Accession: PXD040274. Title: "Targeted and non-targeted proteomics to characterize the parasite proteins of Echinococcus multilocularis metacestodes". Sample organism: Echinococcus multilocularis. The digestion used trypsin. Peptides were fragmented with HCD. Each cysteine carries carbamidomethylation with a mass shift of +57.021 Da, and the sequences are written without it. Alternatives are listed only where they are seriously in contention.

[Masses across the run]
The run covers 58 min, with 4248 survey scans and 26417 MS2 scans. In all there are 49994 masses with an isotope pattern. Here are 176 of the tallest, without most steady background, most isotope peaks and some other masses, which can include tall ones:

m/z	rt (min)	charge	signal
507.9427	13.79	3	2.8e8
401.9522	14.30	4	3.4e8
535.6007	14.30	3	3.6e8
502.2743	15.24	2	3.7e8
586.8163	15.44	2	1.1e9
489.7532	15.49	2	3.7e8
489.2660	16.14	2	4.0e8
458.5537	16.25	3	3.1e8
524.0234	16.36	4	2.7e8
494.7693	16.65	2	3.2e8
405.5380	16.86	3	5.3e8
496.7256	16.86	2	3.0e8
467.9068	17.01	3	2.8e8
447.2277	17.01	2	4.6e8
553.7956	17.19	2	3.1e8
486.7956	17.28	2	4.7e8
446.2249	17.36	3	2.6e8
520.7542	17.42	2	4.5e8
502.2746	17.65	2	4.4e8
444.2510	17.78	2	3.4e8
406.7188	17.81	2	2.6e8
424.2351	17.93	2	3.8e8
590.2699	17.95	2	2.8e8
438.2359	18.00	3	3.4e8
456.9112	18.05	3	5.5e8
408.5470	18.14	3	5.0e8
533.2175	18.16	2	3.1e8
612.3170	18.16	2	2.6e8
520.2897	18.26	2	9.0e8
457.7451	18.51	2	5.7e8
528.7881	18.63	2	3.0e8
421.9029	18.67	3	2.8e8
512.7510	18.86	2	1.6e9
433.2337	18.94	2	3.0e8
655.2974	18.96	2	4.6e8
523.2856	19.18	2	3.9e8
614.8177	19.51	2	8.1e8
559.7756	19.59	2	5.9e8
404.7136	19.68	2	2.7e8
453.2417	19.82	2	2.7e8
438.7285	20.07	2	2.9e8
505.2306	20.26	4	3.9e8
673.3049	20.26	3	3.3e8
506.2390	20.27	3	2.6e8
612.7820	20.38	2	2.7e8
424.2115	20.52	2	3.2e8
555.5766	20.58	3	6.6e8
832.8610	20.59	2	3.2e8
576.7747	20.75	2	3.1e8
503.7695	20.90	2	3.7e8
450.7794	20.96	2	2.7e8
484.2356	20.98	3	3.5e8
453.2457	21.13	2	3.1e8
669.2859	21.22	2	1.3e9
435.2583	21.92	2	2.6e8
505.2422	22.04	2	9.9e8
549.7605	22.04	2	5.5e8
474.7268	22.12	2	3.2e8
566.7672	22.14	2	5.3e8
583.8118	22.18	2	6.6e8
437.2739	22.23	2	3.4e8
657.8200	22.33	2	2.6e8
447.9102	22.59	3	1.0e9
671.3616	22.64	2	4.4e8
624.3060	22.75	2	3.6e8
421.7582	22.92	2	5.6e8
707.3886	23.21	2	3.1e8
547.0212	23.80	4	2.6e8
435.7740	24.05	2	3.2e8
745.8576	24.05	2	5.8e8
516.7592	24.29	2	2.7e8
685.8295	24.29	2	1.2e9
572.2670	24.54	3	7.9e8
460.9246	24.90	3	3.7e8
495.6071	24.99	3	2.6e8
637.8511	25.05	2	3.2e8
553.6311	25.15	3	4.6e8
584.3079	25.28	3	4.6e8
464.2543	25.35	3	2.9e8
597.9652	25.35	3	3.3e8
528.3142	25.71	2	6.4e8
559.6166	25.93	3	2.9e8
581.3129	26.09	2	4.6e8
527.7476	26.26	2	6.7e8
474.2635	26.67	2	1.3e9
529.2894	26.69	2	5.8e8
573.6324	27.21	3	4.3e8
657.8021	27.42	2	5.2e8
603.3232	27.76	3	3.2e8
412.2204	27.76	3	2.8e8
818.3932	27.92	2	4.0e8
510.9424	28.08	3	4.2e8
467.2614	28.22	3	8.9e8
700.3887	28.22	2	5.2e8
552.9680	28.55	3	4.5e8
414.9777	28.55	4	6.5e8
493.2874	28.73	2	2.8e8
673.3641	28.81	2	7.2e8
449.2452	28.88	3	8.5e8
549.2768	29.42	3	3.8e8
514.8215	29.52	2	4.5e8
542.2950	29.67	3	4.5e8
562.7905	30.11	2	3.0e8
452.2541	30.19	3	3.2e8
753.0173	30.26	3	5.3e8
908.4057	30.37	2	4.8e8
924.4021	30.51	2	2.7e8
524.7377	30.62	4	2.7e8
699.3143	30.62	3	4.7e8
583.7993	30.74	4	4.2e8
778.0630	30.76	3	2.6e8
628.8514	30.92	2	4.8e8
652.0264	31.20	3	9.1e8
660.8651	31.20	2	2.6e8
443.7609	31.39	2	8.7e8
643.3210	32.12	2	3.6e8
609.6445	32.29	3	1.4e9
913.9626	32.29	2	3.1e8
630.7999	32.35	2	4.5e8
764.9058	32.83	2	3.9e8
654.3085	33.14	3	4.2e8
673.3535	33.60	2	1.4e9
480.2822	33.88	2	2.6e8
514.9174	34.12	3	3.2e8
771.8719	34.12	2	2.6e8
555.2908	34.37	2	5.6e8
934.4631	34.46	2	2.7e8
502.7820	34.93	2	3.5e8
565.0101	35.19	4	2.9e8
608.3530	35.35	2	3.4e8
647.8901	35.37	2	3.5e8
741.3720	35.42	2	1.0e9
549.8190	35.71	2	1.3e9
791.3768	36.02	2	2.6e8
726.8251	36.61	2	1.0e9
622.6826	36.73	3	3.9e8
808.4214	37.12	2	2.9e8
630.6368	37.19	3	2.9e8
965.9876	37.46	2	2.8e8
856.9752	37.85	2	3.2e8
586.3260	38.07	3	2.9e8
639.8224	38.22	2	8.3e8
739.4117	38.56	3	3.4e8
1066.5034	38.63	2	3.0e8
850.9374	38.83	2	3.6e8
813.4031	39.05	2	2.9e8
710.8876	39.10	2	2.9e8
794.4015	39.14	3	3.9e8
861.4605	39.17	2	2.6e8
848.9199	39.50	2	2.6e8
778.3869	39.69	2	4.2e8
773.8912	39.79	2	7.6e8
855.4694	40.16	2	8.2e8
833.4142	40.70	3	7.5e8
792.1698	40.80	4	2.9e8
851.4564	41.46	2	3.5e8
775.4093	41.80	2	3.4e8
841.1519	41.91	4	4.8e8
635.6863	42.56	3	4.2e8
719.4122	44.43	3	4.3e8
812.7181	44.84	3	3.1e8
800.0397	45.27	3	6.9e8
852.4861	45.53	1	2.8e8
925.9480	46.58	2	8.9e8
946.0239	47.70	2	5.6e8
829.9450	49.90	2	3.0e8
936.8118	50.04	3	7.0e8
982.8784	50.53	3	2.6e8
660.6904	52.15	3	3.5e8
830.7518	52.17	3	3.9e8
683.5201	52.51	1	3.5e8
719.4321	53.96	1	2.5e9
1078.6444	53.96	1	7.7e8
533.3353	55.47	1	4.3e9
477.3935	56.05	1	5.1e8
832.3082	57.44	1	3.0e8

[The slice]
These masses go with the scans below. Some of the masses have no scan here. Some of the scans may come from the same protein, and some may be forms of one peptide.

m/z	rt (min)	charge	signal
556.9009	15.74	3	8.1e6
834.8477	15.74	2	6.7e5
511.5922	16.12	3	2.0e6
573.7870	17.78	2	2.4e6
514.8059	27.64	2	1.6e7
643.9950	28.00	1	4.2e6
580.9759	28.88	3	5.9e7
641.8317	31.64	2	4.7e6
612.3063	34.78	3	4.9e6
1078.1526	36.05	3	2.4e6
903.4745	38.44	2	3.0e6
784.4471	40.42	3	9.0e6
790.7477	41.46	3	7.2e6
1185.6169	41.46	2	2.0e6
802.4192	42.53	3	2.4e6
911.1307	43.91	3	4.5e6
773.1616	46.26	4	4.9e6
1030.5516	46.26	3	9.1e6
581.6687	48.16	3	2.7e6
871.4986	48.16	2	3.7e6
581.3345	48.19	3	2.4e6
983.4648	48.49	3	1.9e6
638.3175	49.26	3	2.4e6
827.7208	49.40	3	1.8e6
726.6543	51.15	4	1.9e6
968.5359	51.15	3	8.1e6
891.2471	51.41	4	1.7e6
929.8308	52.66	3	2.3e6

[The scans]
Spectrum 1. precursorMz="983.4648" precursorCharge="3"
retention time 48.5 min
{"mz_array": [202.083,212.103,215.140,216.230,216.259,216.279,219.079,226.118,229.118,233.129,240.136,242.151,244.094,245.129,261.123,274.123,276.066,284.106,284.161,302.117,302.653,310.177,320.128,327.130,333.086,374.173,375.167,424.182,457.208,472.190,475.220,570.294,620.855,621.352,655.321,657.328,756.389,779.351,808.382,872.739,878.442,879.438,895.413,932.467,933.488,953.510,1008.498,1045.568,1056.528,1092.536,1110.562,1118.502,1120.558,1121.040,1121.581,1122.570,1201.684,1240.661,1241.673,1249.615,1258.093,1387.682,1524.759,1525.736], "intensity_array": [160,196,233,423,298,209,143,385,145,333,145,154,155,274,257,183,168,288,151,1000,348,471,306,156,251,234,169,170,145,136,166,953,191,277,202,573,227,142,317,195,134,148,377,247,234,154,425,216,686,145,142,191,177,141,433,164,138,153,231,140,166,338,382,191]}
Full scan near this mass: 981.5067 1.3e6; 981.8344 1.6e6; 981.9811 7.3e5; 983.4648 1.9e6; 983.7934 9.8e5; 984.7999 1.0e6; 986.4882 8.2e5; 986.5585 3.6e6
Hits:
#1 MSTLCDGAPFETLHSMISNVVSPYYK selected as M+1 | fairly high, 90%
Annotated peaks:
b(3)-H2O: 302.117
y(4): 570.294
y(9): 1056.528
y(5): 657.328
y(2): 310.177
internal GAP: 226.118
y(13): 1524.759
y(12): 1387.682
b(3): 320.128
internal CDG: 333.086
internal PFE: 374.173
y(6): 756.389
y(20)++: 1120.558
internal TLC: 375.167
y(22)++: 1258.093
internal PFET: 475.220
internal DGA: 244.094
internal VSP: 284.161
b(2): 219.079

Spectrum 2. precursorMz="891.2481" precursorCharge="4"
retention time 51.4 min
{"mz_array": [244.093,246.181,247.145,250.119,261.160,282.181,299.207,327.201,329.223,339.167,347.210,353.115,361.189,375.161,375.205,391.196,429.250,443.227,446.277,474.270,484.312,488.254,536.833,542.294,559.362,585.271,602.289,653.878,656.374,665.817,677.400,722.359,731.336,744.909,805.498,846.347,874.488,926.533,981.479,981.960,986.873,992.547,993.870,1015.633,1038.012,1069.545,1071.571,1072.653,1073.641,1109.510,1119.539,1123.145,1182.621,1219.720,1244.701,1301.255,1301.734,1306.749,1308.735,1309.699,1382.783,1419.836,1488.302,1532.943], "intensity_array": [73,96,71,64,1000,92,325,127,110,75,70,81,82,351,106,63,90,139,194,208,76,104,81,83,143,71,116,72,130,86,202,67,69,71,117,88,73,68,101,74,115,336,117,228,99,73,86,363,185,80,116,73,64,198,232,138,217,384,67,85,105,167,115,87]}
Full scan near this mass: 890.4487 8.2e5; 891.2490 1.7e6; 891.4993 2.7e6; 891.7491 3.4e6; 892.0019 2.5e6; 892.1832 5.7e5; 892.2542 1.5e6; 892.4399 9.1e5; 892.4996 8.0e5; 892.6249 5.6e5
Hits:
#1 IFVGGLPNYLNEDQVKELLLSFGPLKGFNLVK | high, 99%
Annotated peaks:
b(2): 261.160
y(12): 1306.749
y(10): 1072.653
y(26)+++: 992.547
internal LKG: 299.207
y(22)++: 1244.701
y(9): 1015.633
b(5): 474.270
y(6): 677.400
y(11): 1219.720
a(5): 446.277
y(13): 1419.836
y(23)++: 1301.255
internal NLV: 327.201
y(7): 805.498
y(26)++: 1488.302
internal FNL: 375.205
y(24)++: 1382.783
internal LPNY: 488.254
y(2): 246.181
y(14): 1532.943
internal FVGG: 361.189
y(10)++: 536.833
internal KELL: 484.312
y(20)++: 1123.145
internal NE: 244.093
y(12)++: 653.878
internal FV: 247.145
internal PNYLNE: 731.336
internal NYL: 391.196

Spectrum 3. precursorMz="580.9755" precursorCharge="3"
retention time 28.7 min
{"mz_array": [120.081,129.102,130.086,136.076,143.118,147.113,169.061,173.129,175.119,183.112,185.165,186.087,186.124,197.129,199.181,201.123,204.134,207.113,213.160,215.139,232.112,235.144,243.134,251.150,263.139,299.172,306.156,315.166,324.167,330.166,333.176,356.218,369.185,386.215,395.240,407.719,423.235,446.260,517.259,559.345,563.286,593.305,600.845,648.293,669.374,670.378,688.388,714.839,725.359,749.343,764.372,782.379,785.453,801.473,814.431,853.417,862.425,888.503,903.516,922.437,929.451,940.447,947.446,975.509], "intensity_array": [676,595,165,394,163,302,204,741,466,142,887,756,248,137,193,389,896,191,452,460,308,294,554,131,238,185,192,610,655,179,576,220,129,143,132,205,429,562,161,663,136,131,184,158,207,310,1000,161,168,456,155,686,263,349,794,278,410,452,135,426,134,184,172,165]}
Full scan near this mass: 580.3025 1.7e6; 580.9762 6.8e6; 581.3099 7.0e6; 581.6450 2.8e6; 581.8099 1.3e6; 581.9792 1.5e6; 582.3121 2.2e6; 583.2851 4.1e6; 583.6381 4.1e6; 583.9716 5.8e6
Hits:
#1 LVVTSFYDPNKYHR selected as M+2 | very low, 35%
Annotated peaks:
a(2): 185.165
y(6): 814.431
F immonium: 120.081
y(1): 175.119
b(2): 213.160
Y immonium: 136.076
y(6)++: 407.719
y(7): 929.451

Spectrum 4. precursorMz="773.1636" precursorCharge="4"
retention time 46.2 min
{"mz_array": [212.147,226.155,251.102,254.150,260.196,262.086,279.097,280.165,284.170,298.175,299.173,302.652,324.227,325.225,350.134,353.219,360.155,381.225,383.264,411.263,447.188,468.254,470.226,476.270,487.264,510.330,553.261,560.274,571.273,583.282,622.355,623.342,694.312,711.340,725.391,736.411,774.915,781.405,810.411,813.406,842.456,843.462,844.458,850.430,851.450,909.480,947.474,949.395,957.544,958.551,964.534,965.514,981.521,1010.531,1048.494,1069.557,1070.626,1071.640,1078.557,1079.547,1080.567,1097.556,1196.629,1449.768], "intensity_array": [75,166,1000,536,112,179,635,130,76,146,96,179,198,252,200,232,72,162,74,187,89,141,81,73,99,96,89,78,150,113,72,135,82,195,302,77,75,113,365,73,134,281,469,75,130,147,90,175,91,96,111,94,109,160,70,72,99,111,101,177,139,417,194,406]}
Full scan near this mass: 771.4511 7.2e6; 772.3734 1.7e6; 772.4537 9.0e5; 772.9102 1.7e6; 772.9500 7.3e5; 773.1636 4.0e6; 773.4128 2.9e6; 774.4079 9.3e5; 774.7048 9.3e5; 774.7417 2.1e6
Hits:
#1 DYAPLPGVSETPSIIVPGVVSTVVQDSPHK selected as M+1 | high, 99%
Annotated peaks:
a(2): 251.102
b(2): 279.097
internal PGV: 254.150
y(10): 1097.556
y(14): 1449.768
y(7): 810.411
y(14)++: 725.391
internal VPGV: 353.219
b(3): 350.134
y(6): 711.340
y(11): 1196.629
internal PSII: 411.263
y(10)-H2O: 1079.547
y(3): 381.225
y(9): 1010.531
internal PGVSET: 571.273
y(8): 909.480
internal PSI: 298.175
y(4): 468.254
internal PSI-H2O: 280.165
y(5): 583.282
internal PSIIV: 510.330
b(4): 447.188
y(6)-NH3: 694.312
internal PGVSE: 470.226
b(5): 560.274
y(2): 284.170
y(15)++: 774.915
b(8): 813.406

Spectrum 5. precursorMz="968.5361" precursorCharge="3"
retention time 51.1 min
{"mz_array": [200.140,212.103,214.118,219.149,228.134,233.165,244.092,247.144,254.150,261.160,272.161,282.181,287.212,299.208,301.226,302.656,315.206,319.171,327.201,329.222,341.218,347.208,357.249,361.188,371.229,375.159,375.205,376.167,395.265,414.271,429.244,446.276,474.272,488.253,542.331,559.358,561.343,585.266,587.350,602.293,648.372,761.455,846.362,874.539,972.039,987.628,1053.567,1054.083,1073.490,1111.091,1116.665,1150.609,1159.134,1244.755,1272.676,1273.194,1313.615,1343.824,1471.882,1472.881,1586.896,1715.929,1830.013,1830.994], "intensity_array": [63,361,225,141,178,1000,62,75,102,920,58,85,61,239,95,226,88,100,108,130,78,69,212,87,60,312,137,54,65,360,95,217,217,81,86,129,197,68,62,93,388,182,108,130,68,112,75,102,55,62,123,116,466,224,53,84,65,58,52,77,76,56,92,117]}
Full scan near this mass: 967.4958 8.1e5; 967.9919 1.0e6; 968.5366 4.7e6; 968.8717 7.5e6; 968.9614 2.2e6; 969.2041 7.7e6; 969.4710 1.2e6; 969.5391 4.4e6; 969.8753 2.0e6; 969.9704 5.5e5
Compared with scan 2, the neutral mass is about 658.38 Da lighter. The peaks in common include that scan's b(2) and b(5). Shifted by that mass: that scan's y(9) to 357.249 (y(3) here), y(10) to 414.271 (y(4) here), y(11) to 561.343 (y(5) here), y(12) to 648.372 (y(6) here), y(13) to 761.455 (y(7) here).
Hits:
#1 IFVGGLPNYLNEDQVKELLLSFGPLK | high, 99%
Annotated peaks:
a(2): 233.165
b(2): 261.160
y(20)++: 1159.134
y(6): 648.372
internal PN: 212.103
y(4): 414.271
internal VGG: 214.118
y(11): 1244.755
b(5): 474.272
a(5): 446.276
y(3): 357.249
y(5): 561.343
y(7): 761.455
internal LN: 228.134
internal FV-CO: 219.149
y(8): 874.539
a(6): 559.358
y(10): 1116.665
y(20)-NH3++: 1150.609
y(9): 987.628
internal VGGL: 327.201
internal PNYLN: 602.293
y(16): 1830.013
internal FVGG: 361.188
internal LPNY: 488.253
y(13) 13C: 1472.881
y(14): 1586.896
internal FV: 247.144
y(18)++: 1053.567
y(17)++: 972.039
internal LN-CO: 200.140
b(6): 587.350
internal NE: 244.092
internal KEL: 371.229
y(12): 1343.824
y(15): 1715.929
y(23)++: 1272.676
y(13): 1471.882

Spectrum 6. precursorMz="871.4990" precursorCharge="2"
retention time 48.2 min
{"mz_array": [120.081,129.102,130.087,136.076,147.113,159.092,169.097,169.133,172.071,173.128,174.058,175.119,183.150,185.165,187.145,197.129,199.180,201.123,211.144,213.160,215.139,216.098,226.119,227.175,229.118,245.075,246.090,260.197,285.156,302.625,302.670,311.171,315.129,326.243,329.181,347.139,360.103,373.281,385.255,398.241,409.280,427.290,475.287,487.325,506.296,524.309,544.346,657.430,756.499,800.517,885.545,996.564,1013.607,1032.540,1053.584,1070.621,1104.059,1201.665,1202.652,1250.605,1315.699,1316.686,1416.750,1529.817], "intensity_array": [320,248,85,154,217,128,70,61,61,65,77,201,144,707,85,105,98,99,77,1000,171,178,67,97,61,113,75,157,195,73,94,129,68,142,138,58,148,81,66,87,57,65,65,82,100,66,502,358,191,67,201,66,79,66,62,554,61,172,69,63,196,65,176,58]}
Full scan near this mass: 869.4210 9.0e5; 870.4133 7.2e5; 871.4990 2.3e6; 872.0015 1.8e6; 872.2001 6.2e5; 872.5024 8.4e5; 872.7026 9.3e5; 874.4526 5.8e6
Hits:
#1 VLLTNMGQEVIGNLLK | high, 99%
Annotated peaks:
b(2): 213.160
a(2): 185.165
y(10): 1070.621
y(5): 544.346
y(6): 657.430
y(1)-H2O: 129.102
y(1): 147.113
y(8): 885.545
y(12): 1315.699
internal IGN: 285.156
y(7): 756.499
internal TN: 216.098
y(13): 1416.750
y(11): 1201.665
internal LT: 215.139
y(2): 260.197
b(3): 326.243
internal LTN: 329.181
internal LTN-H2O: 311.171
internal LT-H2O: 197.129
internal EV-CO: 201.123
internal LL-CO: 199.180
internal LL: 227.175
internal IGNL: 398.241
internal LT-CO: 187.145
y(1)-NH3: 130.087
y(4): 487.325
y(3): 373.281
y(9): 1013.607
internal NM: 246.090
internal GQE: 315.129
b(5)-NH3: 524.309
y(9)-NH3: 996.564
b(4): 427.290
y(10)-NH3: 1053.584
internal GN: 172.071
internal EV: 229.118
internal TNM: 347.139
b(4)-H2O: 409.280

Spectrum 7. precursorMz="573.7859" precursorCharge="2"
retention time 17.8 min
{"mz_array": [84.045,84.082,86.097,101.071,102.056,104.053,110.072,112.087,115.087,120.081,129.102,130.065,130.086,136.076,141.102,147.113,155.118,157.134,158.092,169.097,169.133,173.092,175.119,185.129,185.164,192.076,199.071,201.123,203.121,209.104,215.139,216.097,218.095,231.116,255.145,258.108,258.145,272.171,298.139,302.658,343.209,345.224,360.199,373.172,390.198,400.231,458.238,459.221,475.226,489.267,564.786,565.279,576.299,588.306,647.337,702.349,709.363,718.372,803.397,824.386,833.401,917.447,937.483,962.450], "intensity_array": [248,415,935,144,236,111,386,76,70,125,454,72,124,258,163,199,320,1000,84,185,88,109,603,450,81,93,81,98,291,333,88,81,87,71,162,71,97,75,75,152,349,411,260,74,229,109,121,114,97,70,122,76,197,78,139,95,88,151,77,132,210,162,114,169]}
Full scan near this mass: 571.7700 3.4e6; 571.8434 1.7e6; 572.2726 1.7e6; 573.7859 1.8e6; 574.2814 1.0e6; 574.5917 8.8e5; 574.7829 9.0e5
Hits:
#1 ALEDAASVNEK | high, 99%
Annotated peaks:
a(2): 157.134
L/I immonium: 86.097
y(1)-H2O: 129.102
b(2): 185.129
K-NH3 immonium: 84.082
E-H2O immonium: 84.045
E immonium: 102.056
y(3): 390.198
y(8): 833.401
y(1): 147.113
y(5): 576.299
y(9): 962.450
y(7): 718.372
y(6): 647.337
y(1)-NH3: 130.086
parent-H2O++: 564.786
y(2)-H2O: 258.145
parent-NH3++: 565.279
y(3)-NH3: 373.172
internal DAA: 258.108
y(4): 489.267

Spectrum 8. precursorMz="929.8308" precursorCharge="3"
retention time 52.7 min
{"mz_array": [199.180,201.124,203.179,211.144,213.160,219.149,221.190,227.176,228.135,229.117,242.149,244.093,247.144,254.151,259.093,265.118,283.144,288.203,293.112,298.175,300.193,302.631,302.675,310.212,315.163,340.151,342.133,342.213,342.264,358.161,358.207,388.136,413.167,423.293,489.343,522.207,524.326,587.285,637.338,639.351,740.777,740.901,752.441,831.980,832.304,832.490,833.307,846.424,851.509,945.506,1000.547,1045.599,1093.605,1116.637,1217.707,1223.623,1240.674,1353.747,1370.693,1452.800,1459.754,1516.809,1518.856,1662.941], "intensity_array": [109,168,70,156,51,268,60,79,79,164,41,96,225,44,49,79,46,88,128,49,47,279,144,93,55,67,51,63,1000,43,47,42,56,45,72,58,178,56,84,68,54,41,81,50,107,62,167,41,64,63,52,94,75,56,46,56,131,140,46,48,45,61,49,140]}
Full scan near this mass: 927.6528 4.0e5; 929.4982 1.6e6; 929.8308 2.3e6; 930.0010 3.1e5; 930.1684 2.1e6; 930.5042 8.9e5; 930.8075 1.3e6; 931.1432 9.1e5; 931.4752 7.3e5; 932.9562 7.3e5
Hits:
#1 VFYEEELDVPLVLFNQVLDHVLR selected as M+1 | fairly high, 90%
Annotated peaks:
a(2): 219.149
b(2): 247.144
y(4): 524.326
y(11): 1353.747
y(14): 1662.941
y(10): 1240.674
internal VPL: 310.212
y(2): 288.203
y(6): 752.441
y(9): 1093.605
y(5): 639.351
internal ELD-H2O: 340.151
y(7): 851.509
y(10)-NH3: 1223.623
y(14)++: 831.980
y(12): 1452.800
internal PLVL: 423.293
y(4)-NH3++: 254.151
internal ELD: 358.161
internal EEE: 388.136

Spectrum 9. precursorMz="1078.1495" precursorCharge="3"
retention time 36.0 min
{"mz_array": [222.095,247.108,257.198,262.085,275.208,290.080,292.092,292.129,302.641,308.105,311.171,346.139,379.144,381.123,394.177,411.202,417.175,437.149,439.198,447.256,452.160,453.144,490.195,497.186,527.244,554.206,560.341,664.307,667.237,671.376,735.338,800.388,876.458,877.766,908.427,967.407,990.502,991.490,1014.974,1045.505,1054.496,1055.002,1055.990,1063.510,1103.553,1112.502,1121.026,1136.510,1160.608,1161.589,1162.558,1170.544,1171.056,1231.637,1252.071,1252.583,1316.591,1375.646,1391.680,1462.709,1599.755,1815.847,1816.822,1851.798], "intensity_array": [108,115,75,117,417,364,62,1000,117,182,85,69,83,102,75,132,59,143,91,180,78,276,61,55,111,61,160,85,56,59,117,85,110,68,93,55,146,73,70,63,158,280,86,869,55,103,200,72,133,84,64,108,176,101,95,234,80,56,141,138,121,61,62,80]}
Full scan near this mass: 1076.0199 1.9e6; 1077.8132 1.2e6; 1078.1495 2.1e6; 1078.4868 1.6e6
Hits:
#1 GYAFCEYVDPNVTDHACAGLNGMQLGDKK selected as M+2 | high, 99%
Annotated peaks:
b(3): 292.129
y(20)++: 1063.510
y(2): 275.208
internal CE: 290.080
y(20)-NH3++: 1055.002
internal CEY: 453.144
y(21)++: 1121.026
internal FC: 308.105
y(4): 447.256
y(22)++ 13C: 1171.056
y(5): 560.341
y(20)-H2O++: 1054.496
y(9): 990.502
internal FCE: 437.149
y(13): 1391.680
y(14): 1462.709
y(11): 1160.608
a(4): 411.202
y(15): 1599.755
internal CE-CO: 262.085
internal PNVTD: 527.244
y(8): 876.458
y(22)++: 1170.544
y(21)-NH3++: 1112.502
y(12): 1231.637
y(17)++: 908.427
b(4): 439.198
internal PNVTDH: 664.307
internal PNV: 311.171
y(15)++: 800.388
internal AFC: 379.144
y(24)++: 1316.591
y(2)-H2O: 257.198
y(19)++: 1014.974
y(17): 1815.847
y(6)-NH3: 671.376

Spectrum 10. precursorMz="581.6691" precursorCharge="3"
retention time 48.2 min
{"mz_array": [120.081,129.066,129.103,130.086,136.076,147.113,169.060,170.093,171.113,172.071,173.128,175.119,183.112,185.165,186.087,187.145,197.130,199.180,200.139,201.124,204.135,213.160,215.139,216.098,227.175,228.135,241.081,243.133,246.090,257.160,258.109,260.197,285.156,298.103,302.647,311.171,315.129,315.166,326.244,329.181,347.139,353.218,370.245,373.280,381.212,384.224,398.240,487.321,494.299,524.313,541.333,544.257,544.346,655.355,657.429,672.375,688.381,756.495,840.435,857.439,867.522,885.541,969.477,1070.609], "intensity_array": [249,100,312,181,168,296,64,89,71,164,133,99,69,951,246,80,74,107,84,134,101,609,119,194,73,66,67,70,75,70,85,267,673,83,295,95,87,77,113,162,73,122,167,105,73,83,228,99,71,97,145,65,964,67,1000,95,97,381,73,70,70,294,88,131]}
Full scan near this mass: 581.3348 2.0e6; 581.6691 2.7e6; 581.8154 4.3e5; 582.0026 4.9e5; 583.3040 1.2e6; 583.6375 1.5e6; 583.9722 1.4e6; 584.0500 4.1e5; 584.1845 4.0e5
Hits:
#1 VLLTNMGQEVIGNLLK selected as M+1 | high, 99%
Annotated peaks:
y(6): 657.429
y(5): 544.346
a(2): 185.165
internal IGN: 285.156
b(2): 213.160
y(7): 756.495
y(1)-H2O: 129.103
y(1): 147.113
y(8): 885.541
y(2): 260.197
internal GQ: 186.087
internal IGNL: 398.240
internal TN: 216.098
y(1)-NH3: 130.086
internal GN: 172.071
internal LTN: 329.181
b(5): 541.333
internal LT: 215.139
b(3): 326.244
internal LL-CO: 199.180
y(3): 373.280
y(4): 487.321
b(5)-NH3: 524.313
b(6): 672.375
internal LTN-H2O: 311.171
b(9)-NH3: 969.477
internal GQE: 315.129
internal QE: 258.109
internal NL-CO: 200.139
internal VIGN: 384.224
y(3)++: 187.145
internal NM: 246.090
internal LT-H2O: 197.130
internal TNM: 347.139
b(8)-NH3: 840.435
internal LL: 227.175
internal IG: 171.113
y(8)-H2O: 867.522
internal NL: 228.135

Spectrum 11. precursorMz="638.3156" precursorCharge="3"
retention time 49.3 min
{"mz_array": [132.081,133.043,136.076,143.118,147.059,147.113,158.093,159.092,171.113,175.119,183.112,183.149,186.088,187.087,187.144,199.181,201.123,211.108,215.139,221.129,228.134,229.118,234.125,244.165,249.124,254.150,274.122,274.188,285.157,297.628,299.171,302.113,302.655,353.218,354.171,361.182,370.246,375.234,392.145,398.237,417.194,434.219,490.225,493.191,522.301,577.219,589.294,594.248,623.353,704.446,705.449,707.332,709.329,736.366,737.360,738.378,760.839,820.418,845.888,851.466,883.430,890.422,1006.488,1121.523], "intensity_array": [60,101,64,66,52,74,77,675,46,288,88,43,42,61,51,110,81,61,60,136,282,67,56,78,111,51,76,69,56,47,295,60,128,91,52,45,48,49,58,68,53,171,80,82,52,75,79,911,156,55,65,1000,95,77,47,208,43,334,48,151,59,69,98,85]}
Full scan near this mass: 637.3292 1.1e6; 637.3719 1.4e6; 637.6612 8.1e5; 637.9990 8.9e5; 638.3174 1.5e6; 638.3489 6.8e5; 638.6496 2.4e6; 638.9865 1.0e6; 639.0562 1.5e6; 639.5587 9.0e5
Hits:
#1 IDNDFDQTLLDTFLSR | fairly high, 90%
Annotated peaks:
y(1): 175.119
y(6): 738.378
y(5): 623.353
y(7): 851.466
a(2): 201.123
y(1)-NH3: 158.093
b(2): 229.118
b(2)-H2O: 211.108
y(4): 522.301
y(3): 375.234
y(6)-NH3++: 361.182

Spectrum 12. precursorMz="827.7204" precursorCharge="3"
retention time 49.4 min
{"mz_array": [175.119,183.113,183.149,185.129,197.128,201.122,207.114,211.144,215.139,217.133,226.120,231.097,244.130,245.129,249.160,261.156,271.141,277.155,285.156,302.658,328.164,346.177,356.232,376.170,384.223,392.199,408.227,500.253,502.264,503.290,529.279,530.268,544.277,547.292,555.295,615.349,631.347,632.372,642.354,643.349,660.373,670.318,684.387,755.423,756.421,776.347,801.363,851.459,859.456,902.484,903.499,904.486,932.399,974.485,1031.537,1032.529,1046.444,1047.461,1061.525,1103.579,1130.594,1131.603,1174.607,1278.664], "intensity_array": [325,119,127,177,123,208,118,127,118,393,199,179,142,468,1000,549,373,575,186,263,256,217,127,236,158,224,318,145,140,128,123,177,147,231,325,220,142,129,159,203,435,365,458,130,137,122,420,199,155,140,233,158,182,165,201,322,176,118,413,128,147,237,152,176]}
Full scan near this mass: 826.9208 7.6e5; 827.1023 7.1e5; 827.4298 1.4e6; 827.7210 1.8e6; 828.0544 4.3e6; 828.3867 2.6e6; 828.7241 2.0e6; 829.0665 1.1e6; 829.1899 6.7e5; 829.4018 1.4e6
Hits:
#1 LYVGNIPFTATEENMMDFFNK | high, 99%
Annotated peaks:
a(2): 249.160
b(2): 277.155
y(2): 261.156
b(6): 660.373
y(6): 801.363
internal VGN: 271.141
y(5): 670.318
y(4): 555.295
y(3): 408.227
internal PFT-H2O: 328.164
b(5): 547.292
internal PFT: 346.177
b(6)-NH3: 643.349
internal GNI: 285.156
y(7): 932.399
b(5)-NH3: 530.268
y(8): 1046.444
b(6)-H2O: 642.354
b(8): 904.486
internal VGNI: 384.223
y(2)-NH3: 244.130
b(5)-H2O: 529.279

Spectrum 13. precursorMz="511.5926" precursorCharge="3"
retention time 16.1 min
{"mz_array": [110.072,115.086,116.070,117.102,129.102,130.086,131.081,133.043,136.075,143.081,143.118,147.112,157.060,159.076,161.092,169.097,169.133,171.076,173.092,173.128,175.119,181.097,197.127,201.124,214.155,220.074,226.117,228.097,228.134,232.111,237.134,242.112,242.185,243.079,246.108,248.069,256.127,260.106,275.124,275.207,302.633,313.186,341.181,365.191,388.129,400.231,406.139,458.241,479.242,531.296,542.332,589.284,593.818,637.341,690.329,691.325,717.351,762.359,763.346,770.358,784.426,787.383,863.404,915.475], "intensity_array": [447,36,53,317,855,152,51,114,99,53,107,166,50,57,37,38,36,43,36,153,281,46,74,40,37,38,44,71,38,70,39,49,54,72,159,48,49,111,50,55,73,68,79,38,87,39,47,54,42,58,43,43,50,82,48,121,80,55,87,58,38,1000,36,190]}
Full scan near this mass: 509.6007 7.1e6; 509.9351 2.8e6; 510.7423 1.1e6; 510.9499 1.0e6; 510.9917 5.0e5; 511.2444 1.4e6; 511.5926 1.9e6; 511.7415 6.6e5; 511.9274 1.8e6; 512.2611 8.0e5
Hits:
#1 VCSGTIKPTNYHR | high, 99%
Annotated peaks:
y(6): 787.383
H immonium: 110.072
y(1): 175.119
y(7): 915.475
internal SGT: 246.108
C(cam) immonium: 133.043
b(2): 260.106
Y immonium: 136.075
y(11)++: 637.341
y(12)++: 717.351
internal SGT-H2O: 228.097
a(2): 232.111
y(6)-NH3: 770.358
y(7)++: 458.241
y(10)++: 593.818
y(5): 690.329
internal CSGT: 406.139
y(4): 589.284

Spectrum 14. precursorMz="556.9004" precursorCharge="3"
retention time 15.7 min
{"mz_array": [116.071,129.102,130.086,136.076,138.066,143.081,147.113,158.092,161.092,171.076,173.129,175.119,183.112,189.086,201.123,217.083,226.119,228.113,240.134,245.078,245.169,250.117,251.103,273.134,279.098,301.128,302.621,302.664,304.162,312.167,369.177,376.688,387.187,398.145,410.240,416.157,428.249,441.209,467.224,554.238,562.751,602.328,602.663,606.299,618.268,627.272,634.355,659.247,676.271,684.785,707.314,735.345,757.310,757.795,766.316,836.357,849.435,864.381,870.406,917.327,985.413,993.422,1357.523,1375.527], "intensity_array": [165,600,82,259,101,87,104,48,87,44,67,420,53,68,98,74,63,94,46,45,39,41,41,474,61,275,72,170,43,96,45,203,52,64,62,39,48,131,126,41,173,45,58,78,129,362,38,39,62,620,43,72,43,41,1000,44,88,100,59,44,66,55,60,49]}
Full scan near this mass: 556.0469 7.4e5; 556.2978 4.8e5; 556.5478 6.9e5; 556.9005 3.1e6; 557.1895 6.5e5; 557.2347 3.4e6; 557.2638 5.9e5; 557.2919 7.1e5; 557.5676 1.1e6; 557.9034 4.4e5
Hits:
#1 HYDENEEERYER | high, 99%
Annotated peaks:
y(11)++: 766.316
y(10)++: 684.785
a(2): 273.134
y(1): 175.119
y(9)++: 627.272
b(2): 301.128
Y immonium: 136.076
y(5)++: 376.688
y(8)++: 562.751
y(6)++: 441.209
y(9)-H2O++: 618.268
y(3): 467.224
y(6)-NH3: 864.381
y(4)++: 312.167
y(4)-NH3: 606.299
internal DE-CO: 217.083
y(5)-NH3: 735.345
b(3)-H2O: 398.145
y(10)-NH3++: 676.271
internal YD: 279.098
y(7)-NH3: 993.422
y(1)-NH3: 158.092
internal DE: 245.078
b(7): 917.327
y(11)-H2O++: 757.310
y(2): 304.162
internal YD-CO: 251.103
y(8)-NH3++: 554.238
b(3): 416.157
b(5): 659.247

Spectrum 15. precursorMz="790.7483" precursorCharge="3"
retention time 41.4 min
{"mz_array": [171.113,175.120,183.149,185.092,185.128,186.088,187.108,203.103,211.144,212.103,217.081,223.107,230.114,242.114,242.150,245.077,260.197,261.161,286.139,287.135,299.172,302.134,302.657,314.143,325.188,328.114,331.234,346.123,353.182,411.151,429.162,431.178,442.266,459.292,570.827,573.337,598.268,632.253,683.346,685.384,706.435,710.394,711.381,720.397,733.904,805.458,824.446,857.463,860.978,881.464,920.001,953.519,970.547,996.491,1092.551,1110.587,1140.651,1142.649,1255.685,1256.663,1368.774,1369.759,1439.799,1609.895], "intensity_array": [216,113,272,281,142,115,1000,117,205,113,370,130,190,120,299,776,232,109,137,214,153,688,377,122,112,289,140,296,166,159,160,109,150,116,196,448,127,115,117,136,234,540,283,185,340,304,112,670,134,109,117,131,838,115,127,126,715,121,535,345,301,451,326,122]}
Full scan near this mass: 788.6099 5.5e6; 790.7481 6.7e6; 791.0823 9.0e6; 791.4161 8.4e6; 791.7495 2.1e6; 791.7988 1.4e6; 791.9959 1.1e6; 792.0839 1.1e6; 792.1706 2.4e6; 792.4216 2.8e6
Hits:
#1 SVDETTQGLALDGILFHNQALK | high, 99%
Annotated peaks:
b(2): 187.108
y(8): 970.547
internal DE: 245.077
y(10): 1140.651
b(3): 302.134
y(7): 857.463
y(6): 710.394
y(11): 1255.685
y(5): 573.337
internal DE-CO: 217.081
y(13): 1439.799
y(15)++: 805.458
y(12): 1368.774
internal GLA: 242.150
internal DET: 346.123
internal DET-H2O: 328.114
internal TT-H2O: 185.092
y(2): 260.197
internal GL: 171.113
internal TQG: 287.135
y(10)++: 570.827
internal TQ: 230.114
y(13)++: 720.397
internal QGL: 299.172
y(4)-NH3: 442.266
internal LA: 185.128
y(3): 331.234
internal LDG: 286.139
y(16)-NH3++: 860.978
y(8)-NH3: 953.519
y(15): 1609.895
internal NQA: 314.143
y(17)++: 920.001
internal TT: 203.103
y(4): 459.292
internal QG: 186.088
internal TQ-H2O: 212.103
b(4): 431.178
internal LF: 261.161

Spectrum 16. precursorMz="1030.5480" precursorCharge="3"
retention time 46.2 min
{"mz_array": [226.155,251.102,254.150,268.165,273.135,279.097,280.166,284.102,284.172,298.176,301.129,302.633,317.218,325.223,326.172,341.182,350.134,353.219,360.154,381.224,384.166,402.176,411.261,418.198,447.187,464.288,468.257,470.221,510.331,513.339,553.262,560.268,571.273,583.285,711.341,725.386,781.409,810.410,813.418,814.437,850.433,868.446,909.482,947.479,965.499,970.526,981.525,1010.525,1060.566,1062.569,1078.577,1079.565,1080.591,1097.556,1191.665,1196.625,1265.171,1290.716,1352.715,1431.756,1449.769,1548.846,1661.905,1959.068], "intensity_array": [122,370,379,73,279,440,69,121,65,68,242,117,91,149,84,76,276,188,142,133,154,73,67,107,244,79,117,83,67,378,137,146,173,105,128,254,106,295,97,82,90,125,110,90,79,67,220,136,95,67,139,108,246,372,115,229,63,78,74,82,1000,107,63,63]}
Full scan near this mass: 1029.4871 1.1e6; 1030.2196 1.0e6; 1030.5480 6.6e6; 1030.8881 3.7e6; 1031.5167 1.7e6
Hits:
#1 DYAPLPGVSETPSIIVPGVVSTVVQDSPHK selected as M+1 | high, 99%
Annotated peaks:
y(14): 1449.769
b(2): 279.097
internal PGV: 254.150
y(10): 1097.556
a(2): 251.102
y(7): 810.410
b(3): 350.134
y(14)++: 725.386
b(4): 447.187
y(11): 1196.625
internal VPGV: 353.219
internal PGVSET: 571.273
b(5): 560.268
y(9): 1010.525
y(3): 381.224
y(6): 711.341
y(4): 468.257
y(8): 909.482
y(15): 1548.846
y(5): 583.285
b(8): 813.418
internal PGVSE: 470.221
y(14)-H2O: 1431.756
internal PLPGV: 464.288
internal PGVS: 341.182
y(13): 1352.715
internal LPG: 268.165
internal PSI-H2O: 280.166
internal PSI: 298.176
internal PSIIV: 510.331
internal PSII: 411.261
y(2): 284.172
y(25)++: 1265.171

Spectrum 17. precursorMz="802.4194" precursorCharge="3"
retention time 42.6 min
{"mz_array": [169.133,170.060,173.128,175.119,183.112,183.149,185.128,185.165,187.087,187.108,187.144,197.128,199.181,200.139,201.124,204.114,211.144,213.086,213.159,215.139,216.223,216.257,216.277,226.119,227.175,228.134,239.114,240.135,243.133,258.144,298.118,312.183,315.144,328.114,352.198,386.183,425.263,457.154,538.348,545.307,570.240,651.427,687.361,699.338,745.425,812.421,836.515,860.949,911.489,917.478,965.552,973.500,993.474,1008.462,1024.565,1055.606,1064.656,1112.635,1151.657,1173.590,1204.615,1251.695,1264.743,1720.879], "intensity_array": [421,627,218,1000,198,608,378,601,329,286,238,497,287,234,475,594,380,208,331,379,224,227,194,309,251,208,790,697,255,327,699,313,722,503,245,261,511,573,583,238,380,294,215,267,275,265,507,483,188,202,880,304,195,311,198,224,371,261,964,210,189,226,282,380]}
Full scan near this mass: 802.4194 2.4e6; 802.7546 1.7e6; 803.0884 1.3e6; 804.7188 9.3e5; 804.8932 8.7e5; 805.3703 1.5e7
Hits:
#1 WQASVLPDDELSVENAIILHR | high, 99%
Annotated peaks:
y(1): 175.119
y(10): 1151.657
y(8): 965.552
b(2): 315.144
b(2)-NH3: 298.118
internal ASV-H2O: 240.135
y(4): 538.348
internal PDDE: 457.154
y(3): 425.263
y(7): 836.515
internal PDD: 328.114
y(15)++: 860.949
y(15): 1720.879
internal PDDEL: 570.240
internal ASV: 258.144
y(2): 312.183
y(5): 651.427
y(11): 1264.743
y(14)++: 812.421
b(3): 386.183
y(16)++: 917.478

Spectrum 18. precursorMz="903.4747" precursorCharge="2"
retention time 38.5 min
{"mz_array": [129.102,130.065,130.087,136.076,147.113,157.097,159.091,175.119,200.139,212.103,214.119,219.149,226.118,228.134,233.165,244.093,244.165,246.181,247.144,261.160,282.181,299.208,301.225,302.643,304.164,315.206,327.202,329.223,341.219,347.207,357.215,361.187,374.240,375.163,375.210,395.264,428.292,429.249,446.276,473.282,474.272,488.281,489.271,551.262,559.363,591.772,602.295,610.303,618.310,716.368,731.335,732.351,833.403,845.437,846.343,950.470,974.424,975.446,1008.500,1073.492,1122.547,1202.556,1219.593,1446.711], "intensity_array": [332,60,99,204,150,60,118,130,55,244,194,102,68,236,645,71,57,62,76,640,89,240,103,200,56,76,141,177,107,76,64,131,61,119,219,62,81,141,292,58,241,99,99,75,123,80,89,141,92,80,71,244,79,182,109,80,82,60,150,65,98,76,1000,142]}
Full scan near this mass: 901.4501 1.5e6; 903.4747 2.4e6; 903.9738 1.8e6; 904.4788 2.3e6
Relative to scan 5, this peptide measures about 1097.65 Da lighter. Recurring here: that scan's b(2) and b(5). Moved by the same mass, divided by the ion's charge: that scan's y(13) to 374.240 (y(3) here), y(16) to 732.351 (y(6) here), y(20)++ to 610.303 (y(10)++ here).
Hits:
#1 IFVGGLPNYLNEDQVK | high, 99%
Annotated peaks:
y(10): 1219.593
a(2): 233.165
b(2): 261.160
y(1)-H2O: 129.102
a(5): 446.276
y(6): 732.351
internal PN: 212.103
b(5): 474.272
internal LN: 228.134
Y immonium: 136.076
internal VGG: 214.119
y(7): 845.437
y(8): 1008.500
y(1): 147.113
y(13): 1446.711
internal VGGL: 327.202
y(10)++: 610.303
internal FVGG: 361.187
internal FV-CO: 219.149
y(4): 489.271
y(1)-NH3: 130.087
y(9): 1122.547
y(5): 618.310
internal PNYLN: 602.295
internal FV: 247.144
internal PNYLNE: 731.335
internal NE: 244.093
y(3)-NH3: 357.215
y(2): 246.181
y(3): 374.240
internal VG: 157.097
internal FVG: 304.164
internal LN-CO: 200.139

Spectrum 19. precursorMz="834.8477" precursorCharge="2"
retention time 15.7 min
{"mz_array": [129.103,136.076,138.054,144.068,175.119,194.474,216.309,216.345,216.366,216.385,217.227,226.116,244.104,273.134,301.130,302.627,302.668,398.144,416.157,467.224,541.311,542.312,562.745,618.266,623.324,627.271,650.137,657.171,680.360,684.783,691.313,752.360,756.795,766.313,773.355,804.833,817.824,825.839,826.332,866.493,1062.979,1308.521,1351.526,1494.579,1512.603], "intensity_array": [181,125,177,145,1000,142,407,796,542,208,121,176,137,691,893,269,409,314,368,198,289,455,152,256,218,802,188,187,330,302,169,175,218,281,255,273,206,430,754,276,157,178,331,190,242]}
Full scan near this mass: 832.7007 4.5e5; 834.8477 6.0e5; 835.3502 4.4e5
Same neutral mass as scan 14, at another charge and at about the same time. Recurring here: scan 14's b(2), b(3), y(1), y(3), y(8)++, y(9)++, y(10)++ and y(11)++.
Hits:
#1 HYDENEEERYER | high, 99%
Annotated peaks:
y(1): 175.119
b(2): 301.130
y(9)++: 627.271
parent-NH3++: 826.332
a(2): 273.134
parent-H2O++: 825.839
b(3): 416.157
y(10)-NH3: 1351.526
b(3)-H2O: 398.144
y(10)++: 684.783
y(11)++: 766.313
y(9)-H2O++: 618.266
y(4): 623.324
y(3): 467.224
b(11): 1494.579
y(5): 752.360
y(8)++: 562.745
Y immonium: 136.076

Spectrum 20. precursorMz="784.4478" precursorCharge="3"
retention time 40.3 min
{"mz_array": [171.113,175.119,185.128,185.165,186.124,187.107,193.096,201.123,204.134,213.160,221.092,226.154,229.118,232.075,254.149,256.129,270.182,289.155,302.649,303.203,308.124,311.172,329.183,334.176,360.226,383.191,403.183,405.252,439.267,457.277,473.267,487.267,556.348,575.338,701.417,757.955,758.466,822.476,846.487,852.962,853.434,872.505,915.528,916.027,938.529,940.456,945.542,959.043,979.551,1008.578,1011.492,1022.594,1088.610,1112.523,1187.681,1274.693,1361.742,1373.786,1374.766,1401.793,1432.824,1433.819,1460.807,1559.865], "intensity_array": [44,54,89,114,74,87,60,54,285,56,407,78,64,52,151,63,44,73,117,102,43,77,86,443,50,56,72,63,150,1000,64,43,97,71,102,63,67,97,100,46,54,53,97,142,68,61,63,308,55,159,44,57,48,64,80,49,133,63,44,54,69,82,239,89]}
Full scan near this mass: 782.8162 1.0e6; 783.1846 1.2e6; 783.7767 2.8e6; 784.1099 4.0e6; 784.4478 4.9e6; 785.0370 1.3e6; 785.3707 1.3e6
Hits:
#1 YGIVSSVEIPRPIPGVEVPGVGK selected as M+2 | high, 99%
Annotated peaks:
y(5): 457.277
b(3): 334.176
b(2): 221.092
y(19)++: 959.043
y(2): 204.134
y(20)++: 1008.578
internal PGV: 254.149
y(18)++ 13C: 916.027
internal IV-CO: 185.165
y(14)++: 701.417
y(3): 303.203
y(18)++: 915.528
y(6): 556.348
y(16)++: 822.476
y(2)-NH3: 187.107
internal PGVG: 311.172
y(2)-H2O: 186.124
internal SSVE: 403.183
y(10): 938.529
internal VE: 229.118
y(15)++: 757.955
a(2): 193.096
internal IV: 213.160
internal PGVE: 383.191
internal VE-CO: 201.123
y(4): 360.226
internal GIV: 270.182
internal GI: 171.113

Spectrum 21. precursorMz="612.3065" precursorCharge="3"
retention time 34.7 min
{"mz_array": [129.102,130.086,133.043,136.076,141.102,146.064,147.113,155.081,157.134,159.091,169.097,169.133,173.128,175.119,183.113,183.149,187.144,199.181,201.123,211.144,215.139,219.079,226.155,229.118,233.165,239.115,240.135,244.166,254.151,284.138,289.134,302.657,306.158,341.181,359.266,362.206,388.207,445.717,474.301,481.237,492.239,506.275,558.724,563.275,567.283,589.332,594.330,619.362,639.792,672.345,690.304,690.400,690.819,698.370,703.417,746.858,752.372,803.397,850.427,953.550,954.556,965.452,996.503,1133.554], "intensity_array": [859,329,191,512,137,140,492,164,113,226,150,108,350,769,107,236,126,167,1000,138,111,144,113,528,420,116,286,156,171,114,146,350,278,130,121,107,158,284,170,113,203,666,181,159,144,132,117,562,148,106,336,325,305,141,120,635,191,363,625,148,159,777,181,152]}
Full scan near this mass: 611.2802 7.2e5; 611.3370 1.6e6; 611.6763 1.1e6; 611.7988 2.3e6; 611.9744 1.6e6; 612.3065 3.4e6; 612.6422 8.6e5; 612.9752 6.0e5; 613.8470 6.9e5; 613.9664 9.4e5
Hits:
#1 MSIADALHTQIYEGGTK | fairly high, 85%
Annotated peaks:
y(1)-H2O: 129.102
Y immonium: 136.076
y(1): 147.113
y(1)-NH3: 130.086
y(14)++: 752.372
y(9): 996.503
y(10): 1133.554
y(10)++: 567.283
b(2): 219.079
y(4): 362.206

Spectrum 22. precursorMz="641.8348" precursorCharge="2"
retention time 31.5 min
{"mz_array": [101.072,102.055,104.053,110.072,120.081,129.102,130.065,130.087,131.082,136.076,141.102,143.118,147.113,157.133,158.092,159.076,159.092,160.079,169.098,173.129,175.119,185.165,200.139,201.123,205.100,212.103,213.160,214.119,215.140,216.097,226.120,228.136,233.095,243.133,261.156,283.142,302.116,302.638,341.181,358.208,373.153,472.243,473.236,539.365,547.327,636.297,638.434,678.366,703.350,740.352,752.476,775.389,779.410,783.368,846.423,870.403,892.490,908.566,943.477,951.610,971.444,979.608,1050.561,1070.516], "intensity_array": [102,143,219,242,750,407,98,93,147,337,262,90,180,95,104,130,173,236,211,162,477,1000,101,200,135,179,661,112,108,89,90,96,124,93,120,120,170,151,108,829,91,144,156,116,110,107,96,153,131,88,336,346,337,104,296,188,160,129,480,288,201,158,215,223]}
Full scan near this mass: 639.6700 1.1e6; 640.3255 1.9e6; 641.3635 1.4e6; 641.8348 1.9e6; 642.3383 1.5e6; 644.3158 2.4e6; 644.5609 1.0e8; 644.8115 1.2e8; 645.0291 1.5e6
Hits:
#1 LVVTSFYDPNK | high, 99%
Annotated peaks:
a(2): 185.165
y(3): 358.208
F immonium: 120.081
b(2): 213.160
y(1)-H2O: 129.102
Y immonium: 136.076
y(9): 1070.516
y(8): 971.444
y(7): 870.403
y(1): 147.113
y(4): 473.236
y(2): 261.156
y(3)-NH3: 341.181
y(5): 636.297
y(6): 783.368
y(1)-NH3: 130.087

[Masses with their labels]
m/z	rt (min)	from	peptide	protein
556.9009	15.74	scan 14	HYDENEEERYER	Splicing factor U2AF subunit (A0A068Y9C9)
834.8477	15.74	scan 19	HYDENEEERYER	Splicing factor U2AF subunit (A0A068Y9C9)
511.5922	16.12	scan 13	VCSGTIKPTNYHR	Dynein heavy chain, cytoplasmic (A0A068YEE3)
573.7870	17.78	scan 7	ALEDAASVNEK	Dynein heavy chain, cytoplasmic (A0A068YEE3)
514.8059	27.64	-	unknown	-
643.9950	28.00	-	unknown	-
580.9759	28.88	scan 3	LVVTSFYDPNKYHR selected as M+2 (only a guess)	Splicing factor U2AF subunit (A0A068Y9C9), if the peptide is right
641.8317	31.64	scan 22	LVVTSFYDPNK	Splicing factor U2AF subunit (A0A068Y9C9)
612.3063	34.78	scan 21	MSIADALHTQIYEGGTK	cAMP-dependent protein kinase type II regulatory subunit (A0A068Y6M8)
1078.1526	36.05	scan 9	GYAFCEYVDPNVTDHACAGLNGMQLGDKK selected as M+2	Splicing factor U2AF subunit (A0A068Y9C9)
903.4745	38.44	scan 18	IFVGGLPNYLNEDQVK	Splicing factor U2AF subunit (A0A068Y9C9)
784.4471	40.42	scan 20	YGIVSSVEIPRPIPGVEVPGVGK selected as M+2	Splicing factor U2AF subunit (A0A068Y9C9)
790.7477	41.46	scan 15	SVDETTQGLALDGILFHNQALK	Splicing factor U2AF subunit (A0A068Y9C9)
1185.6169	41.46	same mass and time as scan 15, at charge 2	SVDETTQGLALDGILFHNQALK	Splicing factor U2AF subunit (A0A068Y9C9)
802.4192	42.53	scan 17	WQASVLPDDELSVENAIILHR	Dynein heavy chain, cytoplasmic (A0A068YEE3)
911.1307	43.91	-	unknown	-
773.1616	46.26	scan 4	DYAPLPGVSETPSIIVPGVVSTVVQDSPHK selected as M+1	Splicing factor U2AF subunit (A0A068Y9C9)
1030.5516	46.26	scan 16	DYAPLPGVSETPSIIVPGVVSTVVQDSPHK selected as M+1	Splicing factor U2AF subunit (A0A068Y9C9)
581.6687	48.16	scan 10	VLLTNMGQEVIGNLLK selected as M+1	Dynein heavy chain, cytoplasmic (A0A068YEE3)
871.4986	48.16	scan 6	VLLTNMGQEVIGNLLK	Dynein heavy chain, cytoplasmic (A0A068YEE3)
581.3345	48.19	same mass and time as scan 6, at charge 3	VLLTNMGQEVIGNLLK	Dynein heavy chain, cytoplasmic (A0A068YEE3)
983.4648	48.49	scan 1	MSTLCDGAPFETLHSMISNVVSPYYK selected as M+1	Dynein heavy chain, cytoplasmic (A0A068YEE3)
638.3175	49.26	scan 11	IDNDFDQTLLDTFLSR	Dynein heavy chain, cytoplasmic (A0A068YEE3)
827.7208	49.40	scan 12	LYVGNIPFTATEENMMDFFNK	Splicing factor U2AF subunit (A0A068Y9C9)
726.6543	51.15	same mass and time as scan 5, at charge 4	IFVGGLPNYLNEDQVKELLLSFGPLK	Splicing factor U2AF subunit (A0A068Y9C9)
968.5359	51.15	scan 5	IFVGGLPNYLNEDQVKELLLSFGPLK	Splicing factor U2AF subunit (A0A068Y9C9)
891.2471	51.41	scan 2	IFVGGLPNYLNEDQVKELLLSFGPLKGFNLVK	Splicing factor U2AF subunit (A0A068Y9C9)
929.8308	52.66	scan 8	VFYEEELDVPLVLFNQVLDHVLR selected as M+1	Dynein heavy chain, cytoplasmic (A0A068YEE3)

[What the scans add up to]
- Scans 1, 6, 7, 8, 10, 11, 13 and 17: 7 peptides of Dynein heavy chain, cytoplasmic (EmuJ_000832000, A0A068YEE3). These scans cover residues 141-166, 2929-2951, 3449-3459, 3593-3613, 4292-4307, 4368-4383 and 4480-4492 of its 4700 residues.
- Scans 2, 4, 5, 9, 12, 14, 15, 16, 18, 19, 20 and 22: 10 peptides of Splicing factor U2AF subunit (A0A068Y9C9). These scans cover residues 52-63, 178-198, 231-252, 258-319, 328-356, 440-462 and 489-499 of its 505 residues. Scan 3 may belong here too.